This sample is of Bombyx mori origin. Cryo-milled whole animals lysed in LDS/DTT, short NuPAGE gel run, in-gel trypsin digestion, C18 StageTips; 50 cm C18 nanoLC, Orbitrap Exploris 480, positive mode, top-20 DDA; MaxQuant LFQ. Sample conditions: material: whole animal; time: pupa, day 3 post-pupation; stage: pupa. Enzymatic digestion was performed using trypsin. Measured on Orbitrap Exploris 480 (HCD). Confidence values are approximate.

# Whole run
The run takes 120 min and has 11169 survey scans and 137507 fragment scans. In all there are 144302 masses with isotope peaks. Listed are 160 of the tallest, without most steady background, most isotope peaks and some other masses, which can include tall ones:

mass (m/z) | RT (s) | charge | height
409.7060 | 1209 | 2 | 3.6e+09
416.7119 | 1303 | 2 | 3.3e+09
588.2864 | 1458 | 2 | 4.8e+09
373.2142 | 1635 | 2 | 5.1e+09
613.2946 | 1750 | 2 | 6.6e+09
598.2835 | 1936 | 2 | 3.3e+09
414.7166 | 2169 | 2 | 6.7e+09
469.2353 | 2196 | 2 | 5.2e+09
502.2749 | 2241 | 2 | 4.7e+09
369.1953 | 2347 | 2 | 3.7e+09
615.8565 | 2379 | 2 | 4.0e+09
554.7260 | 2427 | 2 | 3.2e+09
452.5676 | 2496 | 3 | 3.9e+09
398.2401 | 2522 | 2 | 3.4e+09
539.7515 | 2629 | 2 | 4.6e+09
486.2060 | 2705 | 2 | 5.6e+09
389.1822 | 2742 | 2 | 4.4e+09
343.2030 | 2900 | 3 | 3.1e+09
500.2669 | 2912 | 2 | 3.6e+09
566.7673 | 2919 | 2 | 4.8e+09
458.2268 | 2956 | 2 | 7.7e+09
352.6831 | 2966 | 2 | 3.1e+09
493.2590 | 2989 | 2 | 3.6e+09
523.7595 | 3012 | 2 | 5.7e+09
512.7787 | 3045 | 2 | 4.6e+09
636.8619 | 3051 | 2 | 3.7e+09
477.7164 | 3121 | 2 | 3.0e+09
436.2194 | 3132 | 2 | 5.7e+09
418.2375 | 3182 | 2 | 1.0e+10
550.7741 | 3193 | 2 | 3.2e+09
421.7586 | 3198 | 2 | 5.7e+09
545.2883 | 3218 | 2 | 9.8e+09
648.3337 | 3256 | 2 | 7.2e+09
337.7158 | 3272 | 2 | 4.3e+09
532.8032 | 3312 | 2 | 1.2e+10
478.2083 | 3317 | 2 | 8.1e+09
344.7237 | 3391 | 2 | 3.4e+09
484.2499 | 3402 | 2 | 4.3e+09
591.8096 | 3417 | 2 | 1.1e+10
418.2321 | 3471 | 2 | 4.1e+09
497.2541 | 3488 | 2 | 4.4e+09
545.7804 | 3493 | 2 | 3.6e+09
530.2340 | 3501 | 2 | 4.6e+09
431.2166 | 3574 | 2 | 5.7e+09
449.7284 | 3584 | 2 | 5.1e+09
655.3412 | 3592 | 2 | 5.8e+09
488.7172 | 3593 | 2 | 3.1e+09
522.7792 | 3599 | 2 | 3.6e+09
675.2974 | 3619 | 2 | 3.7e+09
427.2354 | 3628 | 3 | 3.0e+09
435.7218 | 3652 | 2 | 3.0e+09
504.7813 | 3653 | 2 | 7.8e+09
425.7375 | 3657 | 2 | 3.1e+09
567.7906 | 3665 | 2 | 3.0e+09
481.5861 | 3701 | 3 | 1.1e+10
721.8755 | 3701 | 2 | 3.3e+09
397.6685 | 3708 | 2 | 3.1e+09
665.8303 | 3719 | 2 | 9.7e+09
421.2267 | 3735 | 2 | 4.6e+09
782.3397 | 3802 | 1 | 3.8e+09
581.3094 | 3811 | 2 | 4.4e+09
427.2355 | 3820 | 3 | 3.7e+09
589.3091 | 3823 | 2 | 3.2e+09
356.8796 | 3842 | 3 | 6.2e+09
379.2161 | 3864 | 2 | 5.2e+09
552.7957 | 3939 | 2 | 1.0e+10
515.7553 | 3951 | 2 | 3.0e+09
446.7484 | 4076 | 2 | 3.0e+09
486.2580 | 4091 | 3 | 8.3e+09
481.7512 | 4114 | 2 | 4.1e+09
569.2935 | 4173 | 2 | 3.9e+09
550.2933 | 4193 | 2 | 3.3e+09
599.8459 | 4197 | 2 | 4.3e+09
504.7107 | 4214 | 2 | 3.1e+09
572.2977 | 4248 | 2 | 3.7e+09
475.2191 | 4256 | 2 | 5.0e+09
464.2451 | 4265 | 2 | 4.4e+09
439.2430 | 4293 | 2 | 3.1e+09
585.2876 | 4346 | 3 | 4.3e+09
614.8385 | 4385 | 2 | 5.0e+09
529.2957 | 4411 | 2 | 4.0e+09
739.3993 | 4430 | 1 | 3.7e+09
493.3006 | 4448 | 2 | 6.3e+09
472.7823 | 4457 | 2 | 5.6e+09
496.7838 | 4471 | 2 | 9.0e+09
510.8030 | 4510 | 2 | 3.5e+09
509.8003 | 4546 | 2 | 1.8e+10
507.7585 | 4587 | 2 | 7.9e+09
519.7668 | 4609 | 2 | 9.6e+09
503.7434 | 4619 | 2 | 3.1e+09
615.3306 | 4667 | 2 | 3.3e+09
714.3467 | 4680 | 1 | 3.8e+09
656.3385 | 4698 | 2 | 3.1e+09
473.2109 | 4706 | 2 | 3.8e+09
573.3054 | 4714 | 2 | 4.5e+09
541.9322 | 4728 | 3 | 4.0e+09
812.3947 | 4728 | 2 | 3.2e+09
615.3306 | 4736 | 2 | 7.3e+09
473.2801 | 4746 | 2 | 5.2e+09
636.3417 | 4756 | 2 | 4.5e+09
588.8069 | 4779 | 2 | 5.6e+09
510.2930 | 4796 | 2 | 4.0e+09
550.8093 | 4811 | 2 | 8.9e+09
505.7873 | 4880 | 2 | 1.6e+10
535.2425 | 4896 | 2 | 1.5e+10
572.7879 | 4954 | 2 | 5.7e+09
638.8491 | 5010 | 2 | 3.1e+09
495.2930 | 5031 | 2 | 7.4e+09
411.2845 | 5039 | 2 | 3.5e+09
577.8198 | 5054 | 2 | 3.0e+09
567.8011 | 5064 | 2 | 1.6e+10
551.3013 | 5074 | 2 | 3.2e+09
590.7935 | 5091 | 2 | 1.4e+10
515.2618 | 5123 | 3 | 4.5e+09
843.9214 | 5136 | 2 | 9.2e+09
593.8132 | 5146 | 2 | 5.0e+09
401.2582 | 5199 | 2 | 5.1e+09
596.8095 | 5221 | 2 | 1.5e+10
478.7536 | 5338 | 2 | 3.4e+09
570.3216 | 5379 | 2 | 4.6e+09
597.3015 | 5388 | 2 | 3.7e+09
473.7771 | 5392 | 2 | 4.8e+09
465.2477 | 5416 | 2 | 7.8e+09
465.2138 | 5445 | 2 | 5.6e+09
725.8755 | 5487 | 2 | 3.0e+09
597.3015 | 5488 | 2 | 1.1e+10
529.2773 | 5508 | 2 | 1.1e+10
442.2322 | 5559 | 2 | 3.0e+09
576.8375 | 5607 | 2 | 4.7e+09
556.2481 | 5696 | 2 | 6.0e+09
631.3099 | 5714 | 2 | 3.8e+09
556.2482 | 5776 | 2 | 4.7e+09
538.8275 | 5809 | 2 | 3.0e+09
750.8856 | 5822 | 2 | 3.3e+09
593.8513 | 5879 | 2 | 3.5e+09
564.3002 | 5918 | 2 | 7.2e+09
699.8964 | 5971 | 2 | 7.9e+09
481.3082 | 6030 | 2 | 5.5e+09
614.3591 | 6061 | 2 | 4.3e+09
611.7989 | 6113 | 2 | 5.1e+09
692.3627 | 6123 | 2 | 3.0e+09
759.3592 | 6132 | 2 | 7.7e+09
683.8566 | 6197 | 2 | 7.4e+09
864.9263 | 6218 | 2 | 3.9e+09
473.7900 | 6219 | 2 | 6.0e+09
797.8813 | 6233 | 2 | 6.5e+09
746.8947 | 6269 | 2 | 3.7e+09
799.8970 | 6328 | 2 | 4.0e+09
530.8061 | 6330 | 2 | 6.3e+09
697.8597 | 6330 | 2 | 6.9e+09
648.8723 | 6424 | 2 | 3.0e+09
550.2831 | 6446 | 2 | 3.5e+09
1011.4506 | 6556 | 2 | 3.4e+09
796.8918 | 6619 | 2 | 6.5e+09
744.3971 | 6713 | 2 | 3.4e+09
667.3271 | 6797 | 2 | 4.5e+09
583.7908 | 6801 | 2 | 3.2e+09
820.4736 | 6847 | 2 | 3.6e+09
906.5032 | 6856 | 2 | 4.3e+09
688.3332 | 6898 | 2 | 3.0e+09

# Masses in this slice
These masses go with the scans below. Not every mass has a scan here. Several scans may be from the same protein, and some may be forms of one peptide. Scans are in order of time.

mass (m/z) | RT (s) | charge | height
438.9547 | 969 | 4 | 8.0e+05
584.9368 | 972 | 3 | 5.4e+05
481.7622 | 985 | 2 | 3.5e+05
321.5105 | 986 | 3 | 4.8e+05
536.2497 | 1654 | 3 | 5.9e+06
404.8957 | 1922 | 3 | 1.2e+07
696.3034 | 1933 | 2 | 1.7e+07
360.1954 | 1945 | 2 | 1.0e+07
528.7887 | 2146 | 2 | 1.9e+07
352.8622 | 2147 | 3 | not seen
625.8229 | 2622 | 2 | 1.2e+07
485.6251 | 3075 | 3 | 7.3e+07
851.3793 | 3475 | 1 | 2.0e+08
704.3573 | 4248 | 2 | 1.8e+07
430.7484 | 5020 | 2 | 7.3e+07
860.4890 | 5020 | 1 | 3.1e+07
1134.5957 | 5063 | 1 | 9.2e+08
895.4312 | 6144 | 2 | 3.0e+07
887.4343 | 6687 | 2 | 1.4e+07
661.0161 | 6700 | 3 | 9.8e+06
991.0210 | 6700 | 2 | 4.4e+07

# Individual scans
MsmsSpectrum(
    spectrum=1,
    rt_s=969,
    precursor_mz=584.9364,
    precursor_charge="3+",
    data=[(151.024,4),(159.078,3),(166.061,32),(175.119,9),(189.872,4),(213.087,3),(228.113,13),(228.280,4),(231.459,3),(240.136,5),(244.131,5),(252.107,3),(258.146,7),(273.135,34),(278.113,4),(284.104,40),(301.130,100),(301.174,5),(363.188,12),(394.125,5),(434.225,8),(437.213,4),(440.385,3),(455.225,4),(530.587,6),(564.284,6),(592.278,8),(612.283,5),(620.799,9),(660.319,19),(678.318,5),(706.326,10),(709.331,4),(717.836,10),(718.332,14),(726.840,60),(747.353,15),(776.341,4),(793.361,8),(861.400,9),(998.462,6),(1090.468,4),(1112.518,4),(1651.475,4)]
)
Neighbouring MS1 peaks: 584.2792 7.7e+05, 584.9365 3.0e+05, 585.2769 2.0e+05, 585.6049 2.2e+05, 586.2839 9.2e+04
What each peak is: y3 (363.188); y4 (434.225); y6 (660.319); y7 (747.353); y8 (861.400); y9 (998.462); y10 (1112.518); y11++ (620.799); y12++ (678.318); y13++ (726.840); b2 (301.130); y2-H2O (258.146); y11-NH3++ (612.283); y13-H2O++ (717.836); y13-NH3++ (718.332); a2 (273.135); internal AS (159.078); internal PD (213.087); internal DK (244.131); internal NH (252.107); internal PDKN (455.225); internal PDKNHN (706.326)
Match: YHPDKNHNSPEASEK - 99%

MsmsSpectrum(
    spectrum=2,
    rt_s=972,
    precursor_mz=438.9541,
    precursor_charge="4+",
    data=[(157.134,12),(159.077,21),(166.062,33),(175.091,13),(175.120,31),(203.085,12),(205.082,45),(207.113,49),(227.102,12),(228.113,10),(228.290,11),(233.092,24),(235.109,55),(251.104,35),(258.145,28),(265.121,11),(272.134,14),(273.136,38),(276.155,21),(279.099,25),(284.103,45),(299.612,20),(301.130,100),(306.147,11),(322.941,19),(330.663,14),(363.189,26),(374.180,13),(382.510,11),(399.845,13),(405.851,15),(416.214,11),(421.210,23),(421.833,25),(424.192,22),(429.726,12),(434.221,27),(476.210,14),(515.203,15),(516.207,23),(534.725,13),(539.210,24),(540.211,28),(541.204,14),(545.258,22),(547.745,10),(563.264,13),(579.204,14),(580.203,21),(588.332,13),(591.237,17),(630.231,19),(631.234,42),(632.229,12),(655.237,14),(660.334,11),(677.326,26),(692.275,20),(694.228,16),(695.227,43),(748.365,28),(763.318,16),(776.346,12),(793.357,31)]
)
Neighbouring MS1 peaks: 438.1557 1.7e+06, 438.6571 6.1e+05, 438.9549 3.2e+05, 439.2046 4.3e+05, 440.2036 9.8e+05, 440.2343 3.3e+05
Same neutral mass as scan 1, at another charge and at about the same time. Shared peaks include scan 1's b2, y3 and y4.
What each peak is: y2 (276.155); y3 (363.189); y4 (434.221); y5 (563.264); y6++ (330.663); y7++ (374.180); b2 (301.130); y2-H2O (258.145); y4-H2O (416.214); y5-H2O (545.258); y10-H2O++ (547.745); a2 (273.136)
Match: YHPDKNHNSPEASEK - 99%

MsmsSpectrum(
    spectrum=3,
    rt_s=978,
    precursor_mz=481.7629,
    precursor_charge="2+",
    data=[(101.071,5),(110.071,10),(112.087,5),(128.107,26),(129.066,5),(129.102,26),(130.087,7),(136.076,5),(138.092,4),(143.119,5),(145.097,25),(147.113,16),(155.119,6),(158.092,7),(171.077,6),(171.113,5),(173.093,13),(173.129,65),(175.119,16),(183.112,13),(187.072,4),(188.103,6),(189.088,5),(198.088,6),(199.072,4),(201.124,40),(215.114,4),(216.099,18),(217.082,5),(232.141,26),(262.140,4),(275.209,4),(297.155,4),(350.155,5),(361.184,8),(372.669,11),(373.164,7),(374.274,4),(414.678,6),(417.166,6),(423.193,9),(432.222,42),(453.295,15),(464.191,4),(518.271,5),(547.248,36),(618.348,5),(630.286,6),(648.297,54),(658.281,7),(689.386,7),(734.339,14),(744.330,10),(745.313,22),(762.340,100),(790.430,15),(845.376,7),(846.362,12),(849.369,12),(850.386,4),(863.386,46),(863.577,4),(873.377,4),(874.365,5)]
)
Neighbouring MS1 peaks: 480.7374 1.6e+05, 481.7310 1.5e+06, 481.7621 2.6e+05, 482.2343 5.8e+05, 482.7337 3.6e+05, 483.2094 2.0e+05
What each peak is: y1 (147.113); y2 (275.209); y3 (374.274); y5 (618.348); y6 (689.386); y7 (790.430); b2 (173.093); y1-H2O (129.102); y1-NH3 (130.087); a2 (145.097)
Match: TATAEDVKK - 90%
Probable second peptide in the scan: VTNTDAEGR, 2+, precursor 481.73. Ions: y1 (175.119); b2 (201.124); y2 (232.141); y3 (361.184); y4 (432.222); y5 (547.248); y6 (648.297); y7 (762.340); y8 (863.386)

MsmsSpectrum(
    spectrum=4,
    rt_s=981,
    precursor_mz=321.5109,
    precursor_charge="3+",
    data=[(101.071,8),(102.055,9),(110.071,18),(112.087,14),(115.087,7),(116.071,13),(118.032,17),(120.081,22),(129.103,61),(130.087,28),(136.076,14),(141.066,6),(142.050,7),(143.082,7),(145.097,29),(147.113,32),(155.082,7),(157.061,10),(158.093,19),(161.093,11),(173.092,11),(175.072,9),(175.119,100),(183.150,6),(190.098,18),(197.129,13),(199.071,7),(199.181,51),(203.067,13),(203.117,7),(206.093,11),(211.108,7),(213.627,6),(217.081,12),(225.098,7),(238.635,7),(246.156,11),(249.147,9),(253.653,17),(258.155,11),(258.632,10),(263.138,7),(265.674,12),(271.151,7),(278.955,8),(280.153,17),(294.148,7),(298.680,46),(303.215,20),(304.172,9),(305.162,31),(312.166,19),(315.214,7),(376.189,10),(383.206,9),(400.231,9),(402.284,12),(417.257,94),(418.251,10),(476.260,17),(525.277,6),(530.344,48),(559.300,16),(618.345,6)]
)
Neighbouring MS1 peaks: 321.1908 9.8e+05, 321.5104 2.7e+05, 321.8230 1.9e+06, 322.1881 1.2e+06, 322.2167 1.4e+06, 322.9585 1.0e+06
Same neutral mass as scan 3, in a different charge state and at about the same time. Recurring here: scan 3's b2, y1 and y5.
What each peak is: y1 (147.113); y5 (618.345); b2 (173.092); y1-H2O (129.103); y1-NH3 (130.087); b2-H2O (155.082); a2 (145.097); imm E (102.055)
Match: TATAEDVKK - 90%

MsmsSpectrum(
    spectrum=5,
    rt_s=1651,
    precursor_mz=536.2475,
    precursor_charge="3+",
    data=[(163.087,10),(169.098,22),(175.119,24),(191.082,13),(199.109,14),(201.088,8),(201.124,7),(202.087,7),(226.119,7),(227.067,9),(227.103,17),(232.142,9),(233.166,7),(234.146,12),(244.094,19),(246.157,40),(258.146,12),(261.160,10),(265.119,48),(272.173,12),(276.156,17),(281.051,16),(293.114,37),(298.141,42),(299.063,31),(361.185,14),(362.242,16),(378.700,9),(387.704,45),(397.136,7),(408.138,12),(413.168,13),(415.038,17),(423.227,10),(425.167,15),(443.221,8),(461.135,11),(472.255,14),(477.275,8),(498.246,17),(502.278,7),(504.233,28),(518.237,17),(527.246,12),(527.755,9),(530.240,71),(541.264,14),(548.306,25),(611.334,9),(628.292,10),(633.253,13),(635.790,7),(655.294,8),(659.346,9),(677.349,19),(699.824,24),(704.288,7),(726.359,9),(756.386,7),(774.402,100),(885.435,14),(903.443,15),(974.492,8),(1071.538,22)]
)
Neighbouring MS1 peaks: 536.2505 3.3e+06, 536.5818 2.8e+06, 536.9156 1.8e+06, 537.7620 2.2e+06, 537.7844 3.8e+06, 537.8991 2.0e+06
What each peak is: y2 (234.146); y3 (362.242); y5 (548.306); y6 (677.349); y7 (774.402); y7++ (387.704); y8 (903.443); y9 (974.492); y10 (1071.538); b2 (293.114); b3 (408.138); b5 (633.253); b6 (704.288); y7-H2O (756.386); y7-H2O++ (378.700); y8-H2O (885.435); y8-H2O++ (443.221); y10-NH3++ (527.755); a2 (265.119); p-H2O+++ (530.240); internal PA (169.098); internal EP-CO (199.109); internal AE (201.088); internal QP (226.119); internal EP (227.103); internal DQ (244.094); internal PAE (298.141); internal PEAD (413.168); internal PEADK (541.264); internal PEADKS (628.292)
Match: YEDQPAEPEADKSK - 99%

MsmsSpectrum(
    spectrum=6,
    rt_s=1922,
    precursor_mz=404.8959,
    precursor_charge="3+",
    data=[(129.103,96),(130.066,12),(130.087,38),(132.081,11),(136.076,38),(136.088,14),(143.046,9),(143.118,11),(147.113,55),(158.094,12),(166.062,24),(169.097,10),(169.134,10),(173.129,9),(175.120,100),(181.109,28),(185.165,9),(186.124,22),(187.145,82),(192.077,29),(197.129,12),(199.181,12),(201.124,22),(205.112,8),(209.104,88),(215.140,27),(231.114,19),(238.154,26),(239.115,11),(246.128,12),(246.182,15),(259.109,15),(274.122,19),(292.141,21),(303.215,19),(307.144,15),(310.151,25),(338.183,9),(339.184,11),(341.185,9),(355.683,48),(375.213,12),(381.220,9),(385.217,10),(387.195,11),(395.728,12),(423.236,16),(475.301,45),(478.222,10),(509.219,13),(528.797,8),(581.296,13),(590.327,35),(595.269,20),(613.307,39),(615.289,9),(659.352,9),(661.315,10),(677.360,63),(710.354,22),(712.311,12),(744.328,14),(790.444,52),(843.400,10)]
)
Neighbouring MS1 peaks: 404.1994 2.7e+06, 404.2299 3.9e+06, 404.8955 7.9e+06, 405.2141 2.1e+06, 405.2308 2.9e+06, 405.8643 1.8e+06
What each peak is: y1 (175.120); y2 (303.215); y4 (475.301); y4++ (238.154); y5 (590.327); y6 (677.360); y6++ (339.184); y7 (790.444); y7++ (395.728); y10+++ (381.220); b2 (209.104); b3 (310.151); b4 (423.236); y1-NH3 (158.094); y6-H2O (659.352); b3-H2O (292.141); a2 (181.109)
Match: AHTILSDATKR - 99%

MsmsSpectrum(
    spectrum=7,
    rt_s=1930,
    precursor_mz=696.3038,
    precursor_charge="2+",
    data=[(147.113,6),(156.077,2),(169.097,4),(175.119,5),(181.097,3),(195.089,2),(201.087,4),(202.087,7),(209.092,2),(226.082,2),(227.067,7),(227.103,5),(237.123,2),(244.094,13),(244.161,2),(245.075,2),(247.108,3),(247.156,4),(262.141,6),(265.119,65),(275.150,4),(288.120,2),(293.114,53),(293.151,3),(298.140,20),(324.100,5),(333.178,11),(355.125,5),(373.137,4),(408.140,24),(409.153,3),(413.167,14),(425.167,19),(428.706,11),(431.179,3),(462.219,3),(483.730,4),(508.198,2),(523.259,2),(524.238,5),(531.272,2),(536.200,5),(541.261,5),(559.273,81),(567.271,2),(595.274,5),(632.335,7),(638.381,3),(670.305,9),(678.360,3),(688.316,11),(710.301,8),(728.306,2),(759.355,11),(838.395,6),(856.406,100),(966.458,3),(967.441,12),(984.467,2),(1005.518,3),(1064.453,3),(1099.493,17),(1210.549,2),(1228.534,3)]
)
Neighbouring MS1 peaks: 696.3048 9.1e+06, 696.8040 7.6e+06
Compared with scan 5, the neutral mass is about 215.13 Da lighter. Recurring here: that scan's b2 and b3. Shifted by that mass: scan 5's y3 to 147.113 (y1 here), y5 to 333.178 (y3 here), y6 to 462.219 (y4 here), y7 to 559.273 (y5 here), y8 to 688.316 (y6 here).
What each peak is: y1 (147.113); y2 (262.141); y3 (333.178); y4 (462.219); y5 (559.273); y6 (688.316); y7 (759.355); y8 (856.406); y8++ (428.706); y9 (984.467); y10 (1099.493); y11 (1228.534); b2 (293.114); b3 (408.140); b4 (536.200); y5-H2O (541.261); y6-H2O (670.305); y8-H2O (838.395); y9-H2O (966.458); y9-NH3 (967.441); y9-H2O++ (483.730); a2 (265.119); internal PA (169.097); internal AE (201.087); internal EP-H2O (209.092); internal EP (227.103); internal DQ (244.094); internal PAE (298.140); internal EDQ-H2O (355.125); internal EDQ (373.137); internal PEAD (413.167); internal PAEPE (524.238); internal PAEPEA (595.274)
Match: YEDQPAEPEADK - 99%

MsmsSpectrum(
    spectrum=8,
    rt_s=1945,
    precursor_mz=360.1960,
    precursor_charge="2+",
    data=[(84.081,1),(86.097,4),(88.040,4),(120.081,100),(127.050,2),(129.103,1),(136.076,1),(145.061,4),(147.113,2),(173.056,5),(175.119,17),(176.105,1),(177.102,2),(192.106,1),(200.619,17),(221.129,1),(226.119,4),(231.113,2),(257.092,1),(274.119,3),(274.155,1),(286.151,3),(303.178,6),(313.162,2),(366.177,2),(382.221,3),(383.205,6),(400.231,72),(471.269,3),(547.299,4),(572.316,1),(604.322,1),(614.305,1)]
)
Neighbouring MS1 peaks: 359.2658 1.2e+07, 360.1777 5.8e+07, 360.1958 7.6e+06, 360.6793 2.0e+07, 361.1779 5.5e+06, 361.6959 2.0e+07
What each peak is: y1 (175.119); y3 (303.178); y4 (400.231); y4++ (200.619); y5 (471.269); y6 (572.316); y3-NH3 (286.151); y4-H2O (382.221); y4-NH3 (383.205); y4-NH3++ (192.106); b2-H2O (231.113); a2 (221.129); internal PAG (226.119); imm F (120.081)
Match: FTAPAGR - 90%

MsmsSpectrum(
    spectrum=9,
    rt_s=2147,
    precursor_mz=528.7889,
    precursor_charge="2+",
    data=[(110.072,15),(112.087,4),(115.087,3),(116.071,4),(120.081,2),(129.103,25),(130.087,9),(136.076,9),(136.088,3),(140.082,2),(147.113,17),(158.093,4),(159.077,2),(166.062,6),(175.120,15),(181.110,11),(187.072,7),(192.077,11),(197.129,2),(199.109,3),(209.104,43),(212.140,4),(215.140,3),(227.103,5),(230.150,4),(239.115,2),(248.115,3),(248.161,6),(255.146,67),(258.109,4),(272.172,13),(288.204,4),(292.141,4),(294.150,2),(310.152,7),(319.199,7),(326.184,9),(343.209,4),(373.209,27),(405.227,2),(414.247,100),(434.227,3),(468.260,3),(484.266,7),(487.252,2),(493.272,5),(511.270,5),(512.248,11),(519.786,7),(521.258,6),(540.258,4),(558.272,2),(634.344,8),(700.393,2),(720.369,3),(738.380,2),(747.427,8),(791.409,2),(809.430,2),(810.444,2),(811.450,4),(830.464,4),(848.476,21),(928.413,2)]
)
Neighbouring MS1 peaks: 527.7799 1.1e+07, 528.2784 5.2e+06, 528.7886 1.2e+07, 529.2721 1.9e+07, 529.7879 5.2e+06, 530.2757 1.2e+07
Compared with scan 6, the neutral mass is about 156.10 Da lighter. Shared peaks include scan 6's b2 and b3. Moved by the same mass: scan 6's y2 to 147.113 (y1 here), y4 to 319.199 (y3 here), y5 to 434.227 (y4 here), y6 to 521.258 (y5 here), y7 to 634.344 (y6 here).
What each peak is: y1 (147.113); y2 (248.161); y3 (319.199); y4 (434.227); y5 (521.258); y6 (634.344); y7 (747.427); y8 (848.476); y9++ (493.272); b2 (209.104); b3 (310.152); b7 (738.380); y1-H2O (129.103); y1-NH3 (130.087); y2-H2O (230.150); y8-H2O (830.464); y9-H2O++ (484.266); b3-H2O (292.141); b4-H2O (405.227); b7-H2O (720.369); b8-H2O (791.409); a2 (181.110); p-H2O++ (519.786); imm H (110.072)
Match: AHTILSDATK - 99%

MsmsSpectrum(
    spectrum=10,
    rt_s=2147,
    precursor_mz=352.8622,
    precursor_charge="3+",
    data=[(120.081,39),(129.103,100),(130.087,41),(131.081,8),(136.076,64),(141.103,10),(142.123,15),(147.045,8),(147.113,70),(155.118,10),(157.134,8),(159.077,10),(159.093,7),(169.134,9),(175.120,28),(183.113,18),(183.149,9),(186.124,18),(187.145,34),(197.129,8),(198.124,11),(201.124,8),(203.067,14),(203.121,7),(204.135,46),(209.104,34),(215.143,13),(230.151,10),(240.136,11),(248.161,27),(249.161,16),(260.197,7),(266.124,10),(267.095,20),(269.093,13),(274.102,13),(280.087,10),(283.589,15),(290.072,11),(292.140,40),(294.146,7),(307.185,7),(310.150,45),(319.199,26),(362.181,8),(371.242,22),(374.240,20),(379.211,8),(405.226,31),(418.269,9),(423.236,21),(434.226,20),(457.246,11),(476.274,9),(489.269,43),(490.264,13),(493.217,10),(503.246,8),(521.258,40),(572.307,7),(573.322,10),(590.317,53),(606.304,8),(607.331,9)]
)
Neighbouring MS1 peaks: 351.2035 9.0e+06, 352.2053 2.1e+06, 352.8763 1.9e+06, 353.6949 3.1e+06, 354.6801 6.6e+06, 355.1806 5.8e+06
Same neutral mass as scan 9, in a different charge state and at about the same time. Recurring here: scan 9's b2, b3, y1, y2, y3, y4 and y5.
What each peak is: y1 (147.113); y2 (248.161); y3 (319.199); y4 (434.226); y5 (521.258); b2 (209.104); b3 (310.150); b4 (423.236); y1-H2O (129.103); y1-NH3 (130.087); y2-H2O (230.151); y5-H2O (503.246); b3-H2O (292.140); b4-H2O (405.226); internal SDA (274.102)
Match: AHTILSDATK - 99%

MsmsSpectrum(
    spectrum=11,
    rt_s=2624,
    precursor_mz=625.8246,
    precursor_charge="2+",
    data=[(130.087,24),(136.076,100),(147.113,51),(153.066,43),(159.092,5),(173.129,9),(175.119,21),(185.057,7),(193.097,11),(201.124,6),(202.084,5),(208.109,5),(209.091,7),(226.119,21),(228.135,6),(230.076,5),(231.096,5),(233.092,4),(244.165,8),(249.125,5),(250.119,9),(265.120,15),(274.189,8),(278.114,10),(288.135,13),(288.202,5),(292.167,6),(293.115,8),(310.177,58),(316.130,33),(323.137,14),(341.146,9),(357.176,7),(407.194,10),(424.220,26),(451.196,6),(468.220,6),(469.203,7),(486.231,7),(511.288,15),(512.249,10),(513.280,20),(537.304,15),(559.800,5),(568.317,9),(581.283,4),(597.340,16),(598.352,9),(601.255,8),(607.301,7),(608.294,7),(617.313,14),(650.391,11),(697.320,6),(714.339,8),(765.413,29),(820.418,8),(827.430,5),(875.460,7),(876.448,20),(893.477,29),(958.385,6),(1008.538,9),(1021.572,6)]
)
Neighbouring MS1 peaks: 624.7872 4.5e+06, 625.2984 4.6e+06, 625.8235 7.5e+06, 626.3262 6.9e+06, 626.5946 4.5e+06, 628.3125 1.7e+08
What each peak is: y1 (147.113); y2 (310.177); y3 (424.220); y4 (537.304); y5 (650.391); y6 (765.413); y7 (893.477); y8 (1021.572); y8++ (511.288); y9++ (568.317); b2 (230.076); b4 (486.231); b5 (601.255); b6 (714.339); b7 (827.430); y1-NH3 (130.087); y2-H2O (292.167); y3-NH3 (407.194); y7-H2O (875.460); y7-NH3 (876.448); y9-NH3++ (559.800); b3-NH3 (341.146); b4-H2O (468.220); b4-NH3 (469.203); b6-NH3 (697.320); a2 (202.084); p-NH3++ (617.313); internal IN (228.135); internal NY-CO (250.119); internal NY (278.114); internal QDI (357.176); imm Y (136.076)
Match: DNKQDIINYK - 99%

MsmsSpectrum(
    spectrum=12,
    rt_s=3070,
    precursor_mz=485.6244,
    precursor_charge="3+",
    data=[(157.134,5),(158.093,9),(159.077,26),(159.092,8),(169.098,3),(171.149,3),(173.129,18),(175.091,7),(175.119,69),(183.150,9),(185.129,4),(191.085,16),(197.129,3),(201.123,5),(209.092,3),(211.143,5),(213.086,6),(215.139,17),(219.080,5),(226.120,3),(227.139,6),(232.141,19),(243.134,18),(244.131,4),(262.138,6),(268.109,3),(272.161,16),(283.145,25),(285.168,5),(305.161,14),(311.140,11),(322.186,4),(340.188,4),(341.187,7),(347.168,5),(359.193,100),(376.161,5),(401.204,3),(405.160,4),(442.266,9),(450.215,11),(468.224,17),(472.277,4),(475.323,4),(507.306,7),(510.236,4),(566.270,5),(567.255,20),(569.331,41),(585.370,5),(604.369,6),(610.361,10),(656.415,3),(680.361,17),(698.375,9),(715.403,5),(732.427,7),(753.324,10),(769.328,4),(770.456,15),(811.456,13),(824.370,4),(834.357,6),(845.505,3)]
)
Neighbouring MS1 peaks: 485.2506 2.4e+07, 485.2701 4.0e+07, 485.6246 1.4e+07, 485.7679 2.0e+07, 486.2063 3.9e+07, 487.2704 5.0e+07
What each peak is: -
Match: unidentified
Several fragments fit a peptide of similar m/z: SALEPIPDK, 2+, precursor 485.27. Ions: b2 (159.077); y2 (262.138); b3 (272.161); y3 (359.193); b4 (401.204); y4 (472.277); y5 (569.331); y6 (698.375); y7 (811.456)

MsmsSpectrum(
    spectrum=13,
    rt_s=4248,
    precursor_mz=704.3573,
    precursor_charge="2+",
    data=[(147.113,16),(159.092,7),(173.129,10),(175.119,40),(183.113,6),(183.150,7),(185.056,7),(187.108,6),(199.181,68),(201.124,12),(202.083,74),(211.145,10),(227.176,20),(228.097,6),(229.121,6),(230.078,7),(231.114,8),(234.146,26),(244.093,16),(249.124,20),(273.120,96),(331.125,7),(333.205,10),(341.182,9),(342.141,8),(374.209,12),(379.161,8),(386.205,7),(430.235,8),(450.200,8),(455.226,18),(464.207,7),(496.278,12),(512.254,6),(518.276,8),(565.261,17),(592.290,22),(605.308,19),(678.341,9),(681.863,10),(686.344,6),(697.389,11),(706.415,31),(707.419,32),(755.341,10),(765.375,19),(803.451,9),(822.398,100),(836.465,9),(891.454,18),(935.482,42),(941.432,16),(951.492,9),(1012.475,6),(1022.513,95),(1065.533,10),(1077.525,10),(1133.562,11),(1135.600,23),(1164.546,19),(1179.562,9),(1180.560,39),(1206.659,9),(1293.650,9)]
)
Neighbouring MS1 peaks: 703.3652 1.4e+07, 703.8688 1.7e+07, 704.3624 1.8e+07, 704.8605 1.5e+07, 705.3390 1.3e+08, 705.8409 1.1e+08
What each peak is: y1 (175.119); y4 (464.207); y5 (565.261); y6 (678.341); y7 (765.375); y8 (822.398); y9 (935.482); y10 (1022.513); y11 (1135.600); b2 (202.083); b3 (273.120); b4 (386.205); b2-NH3 (185.056); b5-H2O (455.226); internal LS-CO (173.129); internal LS-H2O (183.113); internal LS (201.124)
Match: SNALSIGSITSSDR - 99%
Probable second peptide in the scan: DQSGEWLGTC(cam)VR, 2+, precursor 704.32. Ions: b2 (244.093); b3 (331.125); y5 (592.290); y7 (891.454); y9 (1077.525); y10 (1164.546)

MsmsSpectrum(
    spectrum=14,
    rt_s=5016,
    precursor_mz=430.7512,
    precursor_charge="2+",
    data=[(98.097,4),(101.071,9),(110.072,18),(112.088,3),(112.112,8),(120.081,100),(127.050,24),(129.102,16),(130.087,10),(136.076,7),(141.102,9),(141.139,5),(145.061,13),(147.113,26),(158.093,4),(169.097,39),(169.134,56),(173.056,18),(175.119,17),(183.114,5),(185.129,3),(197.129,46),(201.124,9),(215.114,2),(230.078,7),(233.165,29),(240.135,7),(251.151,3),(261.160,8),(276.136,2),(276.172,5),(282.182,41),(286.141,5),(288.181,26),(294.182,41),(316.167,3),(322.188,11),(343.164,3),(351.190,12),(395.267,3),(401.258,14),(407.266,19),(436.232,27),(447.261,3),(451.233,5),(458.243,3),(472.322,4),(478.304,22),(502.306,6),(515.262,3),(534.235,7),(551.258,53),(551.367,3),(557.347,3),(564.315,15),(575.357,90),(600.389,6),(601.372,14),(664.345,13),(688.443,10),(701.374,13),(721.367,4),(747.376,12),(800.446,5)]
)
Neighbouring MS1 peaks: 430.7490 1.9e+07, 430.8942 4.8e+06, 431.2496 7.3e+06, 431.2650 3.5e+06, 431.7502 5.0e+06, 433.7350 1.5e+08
What each peak is: y1 (147.113); y2 (294.182); y3 (407.266); y4 (478.304); y5 (575.357); y5++ (288.181); y6 (688.443); b2 (173.056); b3 (286.141); y1-H2O (129.102); y1-NH3 (130.087); y2-H2O (276.172); a2 (145.061); internal LPA (282.182); internal LPAL (395.267); imm F (120.081)
Match: GDLPALFK - 90%
Probable second peptide in the scan: FLNDVHLEFR, 3+, precursor 430.56. Ions: y1 (175.119); b2 (261.160); y2 (322.188); y3 (451.233); y4 (564.315); y5 (701.374); y6 (800.446)

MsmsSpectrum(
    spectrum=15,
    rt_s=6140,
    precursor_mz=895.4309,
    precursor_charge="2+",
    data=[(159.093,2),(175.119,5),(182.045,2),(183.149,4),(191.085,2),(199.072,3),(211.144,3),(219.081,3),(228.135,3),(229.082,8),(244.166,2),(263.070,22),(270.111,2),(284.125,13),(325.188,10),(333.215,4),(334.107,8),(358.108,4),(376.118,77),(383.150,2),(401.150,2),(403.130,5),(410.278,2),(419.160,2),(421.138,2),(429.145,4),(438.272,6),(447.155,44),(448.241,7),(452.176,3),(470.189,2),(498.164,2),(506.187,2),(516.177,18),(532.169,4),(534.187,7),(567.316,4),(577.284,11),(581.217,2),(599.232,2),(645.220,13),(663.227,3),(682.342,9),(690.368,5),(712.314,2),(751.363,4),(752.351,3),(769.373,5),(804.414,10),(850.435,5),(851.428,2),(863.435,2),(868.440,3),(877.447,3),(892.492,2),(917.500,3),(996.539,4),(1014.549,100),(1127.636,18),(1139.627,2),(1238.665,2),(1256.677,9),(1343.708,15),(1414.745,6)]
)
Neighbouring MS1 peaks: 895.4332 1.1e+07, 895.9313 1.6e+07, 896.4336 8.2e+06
What each peak is: y3 (333.215); y4 (448.241); y5 (577.284); y6 (690.368); y7 (804.414); y8 (917.500); y9 (1014.549); y10 (1127.636); y11 (1256.677); y12 (1343.708); y13 (1414.745); b2 (229.082); b3 (376.118); b4 (447.155); b5 (534.187); b6 (663.227); y9-H2O (996.539); y11-H2O (1238.665); b3-H2O (358.108); b4-H2O (429.145); b5-CH4SO (470.189); b5-H2O (516.177); b6-CH4SO (599.232); b6-H2O (645.220); b7-CH4SO (712.314); a4 (419.160); p-CH4SO++ (863.435); internal IP-CO (183.149); internal M(ox)A-CO (191.085); internal IP (211.144); internal M(ox)A (219.081); internal IN (228.135); internal DM(ox) (263.070); internal PIN (325.188); internal DM(ox)A (334.107); internal DM(ox)AS (421.138); internal IPIN (438.272); internal PINIE (567.316); internal PINIED (682.342)
Match: (ac)-ADM(ox)ASEIPINIEDSVK - 99%

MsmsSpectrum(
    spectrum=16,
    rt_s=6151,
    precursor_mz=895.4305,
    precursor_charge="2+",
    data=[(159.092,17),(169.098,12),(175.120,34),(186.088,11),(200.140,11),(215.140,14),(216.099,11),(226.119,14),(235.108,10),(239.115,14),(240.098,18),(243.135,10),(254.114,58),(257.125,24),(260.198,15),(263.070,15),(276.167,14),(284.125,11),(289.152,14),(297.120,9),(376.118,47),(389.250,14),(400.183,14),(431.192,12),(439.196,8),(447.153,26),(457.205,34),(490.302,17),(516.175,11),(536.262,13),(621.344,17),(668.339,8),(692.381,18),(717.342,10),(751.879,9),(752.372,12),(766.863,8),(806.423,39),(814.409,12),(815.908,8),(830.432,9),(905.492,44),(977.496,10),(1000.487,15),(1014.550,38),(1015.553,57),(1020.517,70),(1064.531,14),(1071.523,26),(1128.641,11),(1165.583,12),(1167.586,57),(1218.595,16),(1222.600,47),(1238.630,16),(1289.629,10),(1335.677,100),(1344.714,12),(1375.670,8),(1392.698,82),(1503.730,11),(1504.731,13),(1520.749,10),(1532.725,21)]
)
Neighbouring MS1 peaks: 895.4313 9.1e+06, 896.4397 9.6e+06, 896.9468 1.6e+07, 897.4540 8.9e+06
Same precursor as scan 15 and at about the same time. The peaks in common include scan 15's b3, b4 and y9.
What each peak is: y9 (1014.550); b3 (376.118); b4 (447.153); b5-H2O (516.175)
Match: (ac)-ADM(ox)ASEIPINIEDSVK - 60% or other - 40%

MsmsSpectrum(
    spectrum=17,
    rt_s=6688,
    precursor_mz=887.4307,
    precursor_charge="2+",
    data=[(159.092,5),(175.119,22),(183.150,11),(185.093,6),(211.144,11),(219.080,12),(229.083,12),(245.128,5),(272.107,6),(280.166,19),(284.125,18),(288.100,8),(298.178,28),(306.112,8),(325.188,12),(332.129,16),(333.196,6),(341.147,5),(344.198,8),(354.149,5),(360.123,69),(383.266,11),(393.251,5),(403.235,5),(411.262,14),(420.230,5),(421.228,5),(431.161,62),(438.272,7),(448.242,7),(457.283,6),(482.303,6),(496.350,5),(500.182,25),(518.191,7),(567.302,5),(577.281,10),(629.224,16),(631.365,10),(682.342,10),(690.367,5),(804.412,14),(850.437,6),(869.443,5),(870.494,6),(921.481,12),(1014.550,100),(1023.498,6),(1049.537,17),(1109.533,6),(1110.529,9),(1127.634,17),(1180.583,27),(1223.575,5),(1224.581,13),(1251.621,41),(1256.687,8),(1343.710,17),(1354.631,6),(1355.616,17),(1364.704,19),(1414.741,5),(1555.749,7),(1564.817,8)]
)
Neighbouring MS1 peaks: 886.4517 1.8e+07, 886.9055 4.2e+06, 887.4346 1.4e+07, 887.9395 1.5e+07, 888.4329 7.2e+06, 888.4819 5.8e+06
Relative to scan 15, the neutral mass is about 16.00 Da lighter. Shared peaks include scan 15's y5, y6, y7, y9, y10, y11, y12 and y13. Shifted by that mass: that scan's b3 to 360.123, b4 to 431.161, b5 to 518.191.
What each peak is: y4 (448.242); y5 (577.281); y6 (690.367); y7 (804.412); y9 (1014.550); y10 (1127.634); y11 (1256.687); y12 (1343.710); y13 (1414.741); b2 (229.083); b3 (360.123); b4 (431.161); b5 (518.191); b5-H2O (500.182); b6-H2O (629.224); a3 (332.129); internal IP-CO (183.150); internal IP (211.144); internal PIN (325.188); internal IPIN (438.272); internal PINIED (682.342)
Match: (ac)-ADMASEIPINIEDSVK - 99%

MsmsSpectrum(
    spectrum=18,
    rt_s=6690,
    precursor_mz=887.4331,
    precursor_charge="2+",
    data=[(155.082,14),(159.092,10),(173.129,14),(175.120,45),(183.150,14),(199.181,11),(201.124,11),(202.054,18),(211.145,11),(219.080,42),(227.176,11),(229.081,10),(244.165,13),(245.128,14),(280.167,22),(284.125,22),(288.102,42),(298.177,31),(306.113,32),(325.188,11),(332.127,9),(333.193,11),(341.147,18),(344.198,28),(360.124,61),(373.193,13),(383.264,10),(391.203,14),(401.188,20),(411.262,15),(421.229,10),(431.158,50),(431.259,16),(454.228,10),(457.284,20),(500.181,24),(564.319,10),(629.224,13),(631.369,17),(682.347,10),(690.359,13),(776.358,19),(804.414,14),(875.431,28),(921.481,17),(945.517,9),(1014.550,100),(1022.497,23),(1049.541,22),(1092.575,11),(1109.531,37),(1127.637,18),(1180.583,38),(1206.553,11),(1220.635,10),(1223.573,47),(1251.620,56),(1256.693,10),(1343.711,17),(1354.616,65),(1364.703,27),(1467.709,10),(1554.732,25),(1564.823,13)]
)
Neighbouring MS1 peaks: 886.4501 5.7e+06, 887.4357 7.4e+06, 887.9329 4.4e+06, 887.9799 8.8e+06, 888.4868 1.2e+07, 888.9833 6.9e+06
The same precursor as scan 17 and at about the same time. The peaks in common include that scan's b3, b4, y6, y7, y9, y10, y11 and y12.
What each peak is: y6 (690.359); y7 (804.414); y9 (1014.550); y10 (1127.637); y10++ (564.319); y11 (1256.693); y12 (1343.711); b2 (229.081); b3 (360.124); b4 (431.158); b5-H2O (500.181); b6-H2O (629.224); a3 (332.127); internal PIN (325.188); internal PINIED (682.347)
Match: (ac)-ADMASEIPINIEDSVK - 99%

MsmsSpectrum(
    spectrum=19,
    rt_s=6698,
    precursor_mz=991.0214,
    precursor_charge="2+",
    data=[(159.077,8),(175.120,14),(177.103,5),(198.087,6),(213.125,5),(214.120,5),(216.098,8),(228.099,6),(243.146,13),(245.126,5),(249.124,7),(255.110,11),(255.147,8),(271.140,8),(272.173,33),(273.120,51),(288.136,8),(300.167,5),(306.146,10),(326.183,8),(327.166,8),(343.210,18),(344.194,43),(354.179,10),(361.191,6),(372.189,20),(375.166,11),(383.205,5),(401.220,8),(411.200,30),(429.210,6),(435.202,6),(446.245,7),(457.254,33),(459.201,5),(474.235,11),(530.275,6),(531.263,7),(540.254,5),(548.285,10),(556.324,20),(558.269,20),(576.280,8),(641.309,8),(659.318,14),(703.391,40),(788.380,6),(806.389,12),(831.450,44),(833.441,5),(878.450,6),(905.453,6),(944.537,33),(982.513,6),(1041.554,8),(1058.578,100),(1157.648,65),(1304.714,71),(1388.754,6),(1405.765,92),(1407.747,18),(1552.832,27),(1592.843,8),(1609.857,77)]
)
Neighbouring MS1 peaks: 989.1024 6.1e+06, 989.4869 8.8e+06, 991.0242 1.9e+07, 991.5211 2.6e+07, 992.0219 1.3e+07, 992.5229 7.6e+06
What each peak is: y1 (175.120); y2 (272.173); y3 (343.210); y4 (457.254); y5 (556.324); y6 (703.391); y7 (831.450); y8 (944.537); y9 (1058.578); y10 (1157.648); y11 (1304.714); y12 (1405.765); y13 (1552.832); y14 (1609.857); b2 (159.077); b3 (216.098); b4 (273.120); b5 (372.189); b6 (429.210); b7 (576.280); y2-NH3 (255.147); y3-NH3 (326.183); y9-NH3 (1041.554); b3-H2O (198.087); b4-H2O (255.110); b5-H2O (354.179); b6-H2O (411.200); b7-H2O (558.269); b8-H2O (659.318); b9-H2O (806.389); b10-H2O (905.453); a4 (245.126); a5 (344.194); a7 (548.285); p-NH3++ (982.513); internal VN (214.120); internal FT (249.124); internal GGGV (271.140); internal GFT-H2O (288.136); internal GFT (306.146); internal FVN (361.191)
Match: TGGGVGFTFVNLQFVNAPR - 99%

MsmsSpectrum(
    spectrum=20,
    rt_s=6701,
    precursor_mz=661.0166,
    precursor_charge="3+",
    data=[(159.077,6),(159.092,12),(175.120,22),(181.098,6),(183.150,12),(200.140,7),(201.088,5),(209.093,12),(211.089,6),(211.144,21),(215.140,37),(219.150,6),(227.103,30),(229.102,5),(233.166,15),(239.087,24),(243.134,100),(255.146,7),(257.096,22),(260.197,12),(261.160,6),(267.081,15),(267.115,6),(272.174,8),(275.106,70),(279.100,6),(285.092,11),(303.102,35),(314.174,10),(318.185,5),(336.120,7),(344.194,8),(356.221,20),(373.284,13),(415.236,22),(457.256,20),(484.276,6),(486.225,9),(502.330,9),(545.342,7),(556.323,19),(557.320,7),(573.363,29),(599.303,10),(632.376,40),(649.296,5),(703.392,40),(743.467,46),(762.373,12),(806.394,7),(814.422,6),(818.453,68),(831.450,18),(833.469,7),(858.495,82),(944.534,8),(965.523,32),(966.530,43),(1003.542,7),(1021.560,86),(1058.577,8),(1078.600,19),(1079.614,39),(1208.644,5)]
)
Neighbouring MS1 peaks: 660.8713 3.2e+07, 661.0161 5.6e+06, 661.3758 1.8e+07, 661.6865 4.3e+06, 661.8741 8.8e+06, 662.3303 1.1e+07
The same neutral mass as scan 19, in a different charge state and at about the same time. The peaks in common include that scan's y1, y2, y4, y5, y6, y7, y8 and y9.
What each peak is: y1 (175.120); y2 (272.174); y4 (457.256); y5 (556.323); y6 (703.392); y7 (831.450); y8 (944.534); y9 (1058.577); b2 (159.077); y2-NH3 (255.146); y7-NH3 (814.422); b9-H2O (806.394)
Match: TGGGVGFTFVNLQFVNAPR - 90%

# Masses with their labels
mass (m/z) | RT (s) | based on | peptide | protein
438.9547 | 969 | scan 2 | YHPDKNHNSPEASEK | J domain-containing protein (A0A8R2C6Y1)
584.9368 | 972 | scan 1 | YHPDKNHNSPEASEK | J domain-containing protein (A0A8R2C6Y1)
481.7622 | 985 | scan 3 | TATAEDVKK | J domain-containing protein (A0A8R2C6Y1)
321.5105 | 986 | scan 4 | TATAEDVKK | J domain-containing protein (A0A8R2C6Y1)
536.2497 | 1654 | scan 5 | YEDQPAEPEADKSK | Presenilin-like signal peptide peptidase (Q2F650)
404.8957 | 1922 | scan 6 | AHTILSDATKR | J domain-containing protein (A0A8R2C6Y1)
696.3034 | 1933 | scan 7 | YEDQPAEPEADK | Presenilin-like signal peptide peptidase (Q2F650)
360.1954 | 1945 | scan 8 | FTAPAGR | a variant or close relative of Uncharacterized protein (A0A8R1WGG9)
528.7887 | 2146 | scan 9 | AHTILSDATK | J domain-containing protein (A0A8R2C6Y1)
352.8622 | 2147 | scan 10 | AHTILSDATK | J domain-containing protein (A0A8R2C6Y1)
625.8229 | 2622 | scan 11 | DNKQDIINYK | Presenilin-like signal peptide peptidase (Q2F650)
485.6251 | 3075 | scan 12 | unknown | -
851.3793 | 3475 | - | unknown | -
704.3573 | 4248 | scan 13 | SNALSIGSITSSDR | Uncharacterized protein (A0A8R1WGG9)
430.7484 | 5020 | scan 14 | GDLPALFK | Presenilin-like signal peptide peptidase (Q2F650)
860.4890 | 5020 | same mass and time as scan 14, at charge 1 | GDLPALFK | Presenilin-like signal peptide peptidase (Q2F650)
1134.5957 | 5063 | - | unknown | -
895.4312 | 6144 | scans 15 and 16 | (ac)-ADM(ox)ASEIPINIEDSVK | Presenilin-like signal peptide peptidase (Q2F650)
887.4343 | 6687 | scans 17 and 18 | (ac)-ADMASEIPINIEDSVK | Presenilin-like signal peptide peptidase (Q2F650)
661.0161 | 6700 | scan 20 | TGGGVGFTFVNLQFVNAPR | Uncharacterized protein (A0A8R1WGG9)
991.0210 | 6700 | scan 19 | TGGGVGFTFVNLQFVNAPR | Uncharacterized protein (A0A8R1WGG9)

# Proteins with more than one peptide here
- Scans 1, 2, 3, 4, 6, 9 and 10: 4 peptides of J domain-containing protein (100302620, A0A8R2C6Y1). These scans cover residues 22-30, 39-53 and 60-70 of its 203 residues.
- Scans 5, 7, 11, 14, 15, 17 and 18: 5 peptides of Presenilin-like signal peptide peptidase (693088, Q2F650). These scans cover residues 2-17, 151-160 and 341-362 of its 365 residues. Scan 16 may belong here too.
- Scans 8, 13, 19 and 20: 3 peptides of Uncharacterized protein (101738736, A0A8R1WGG9) or of its close relatives.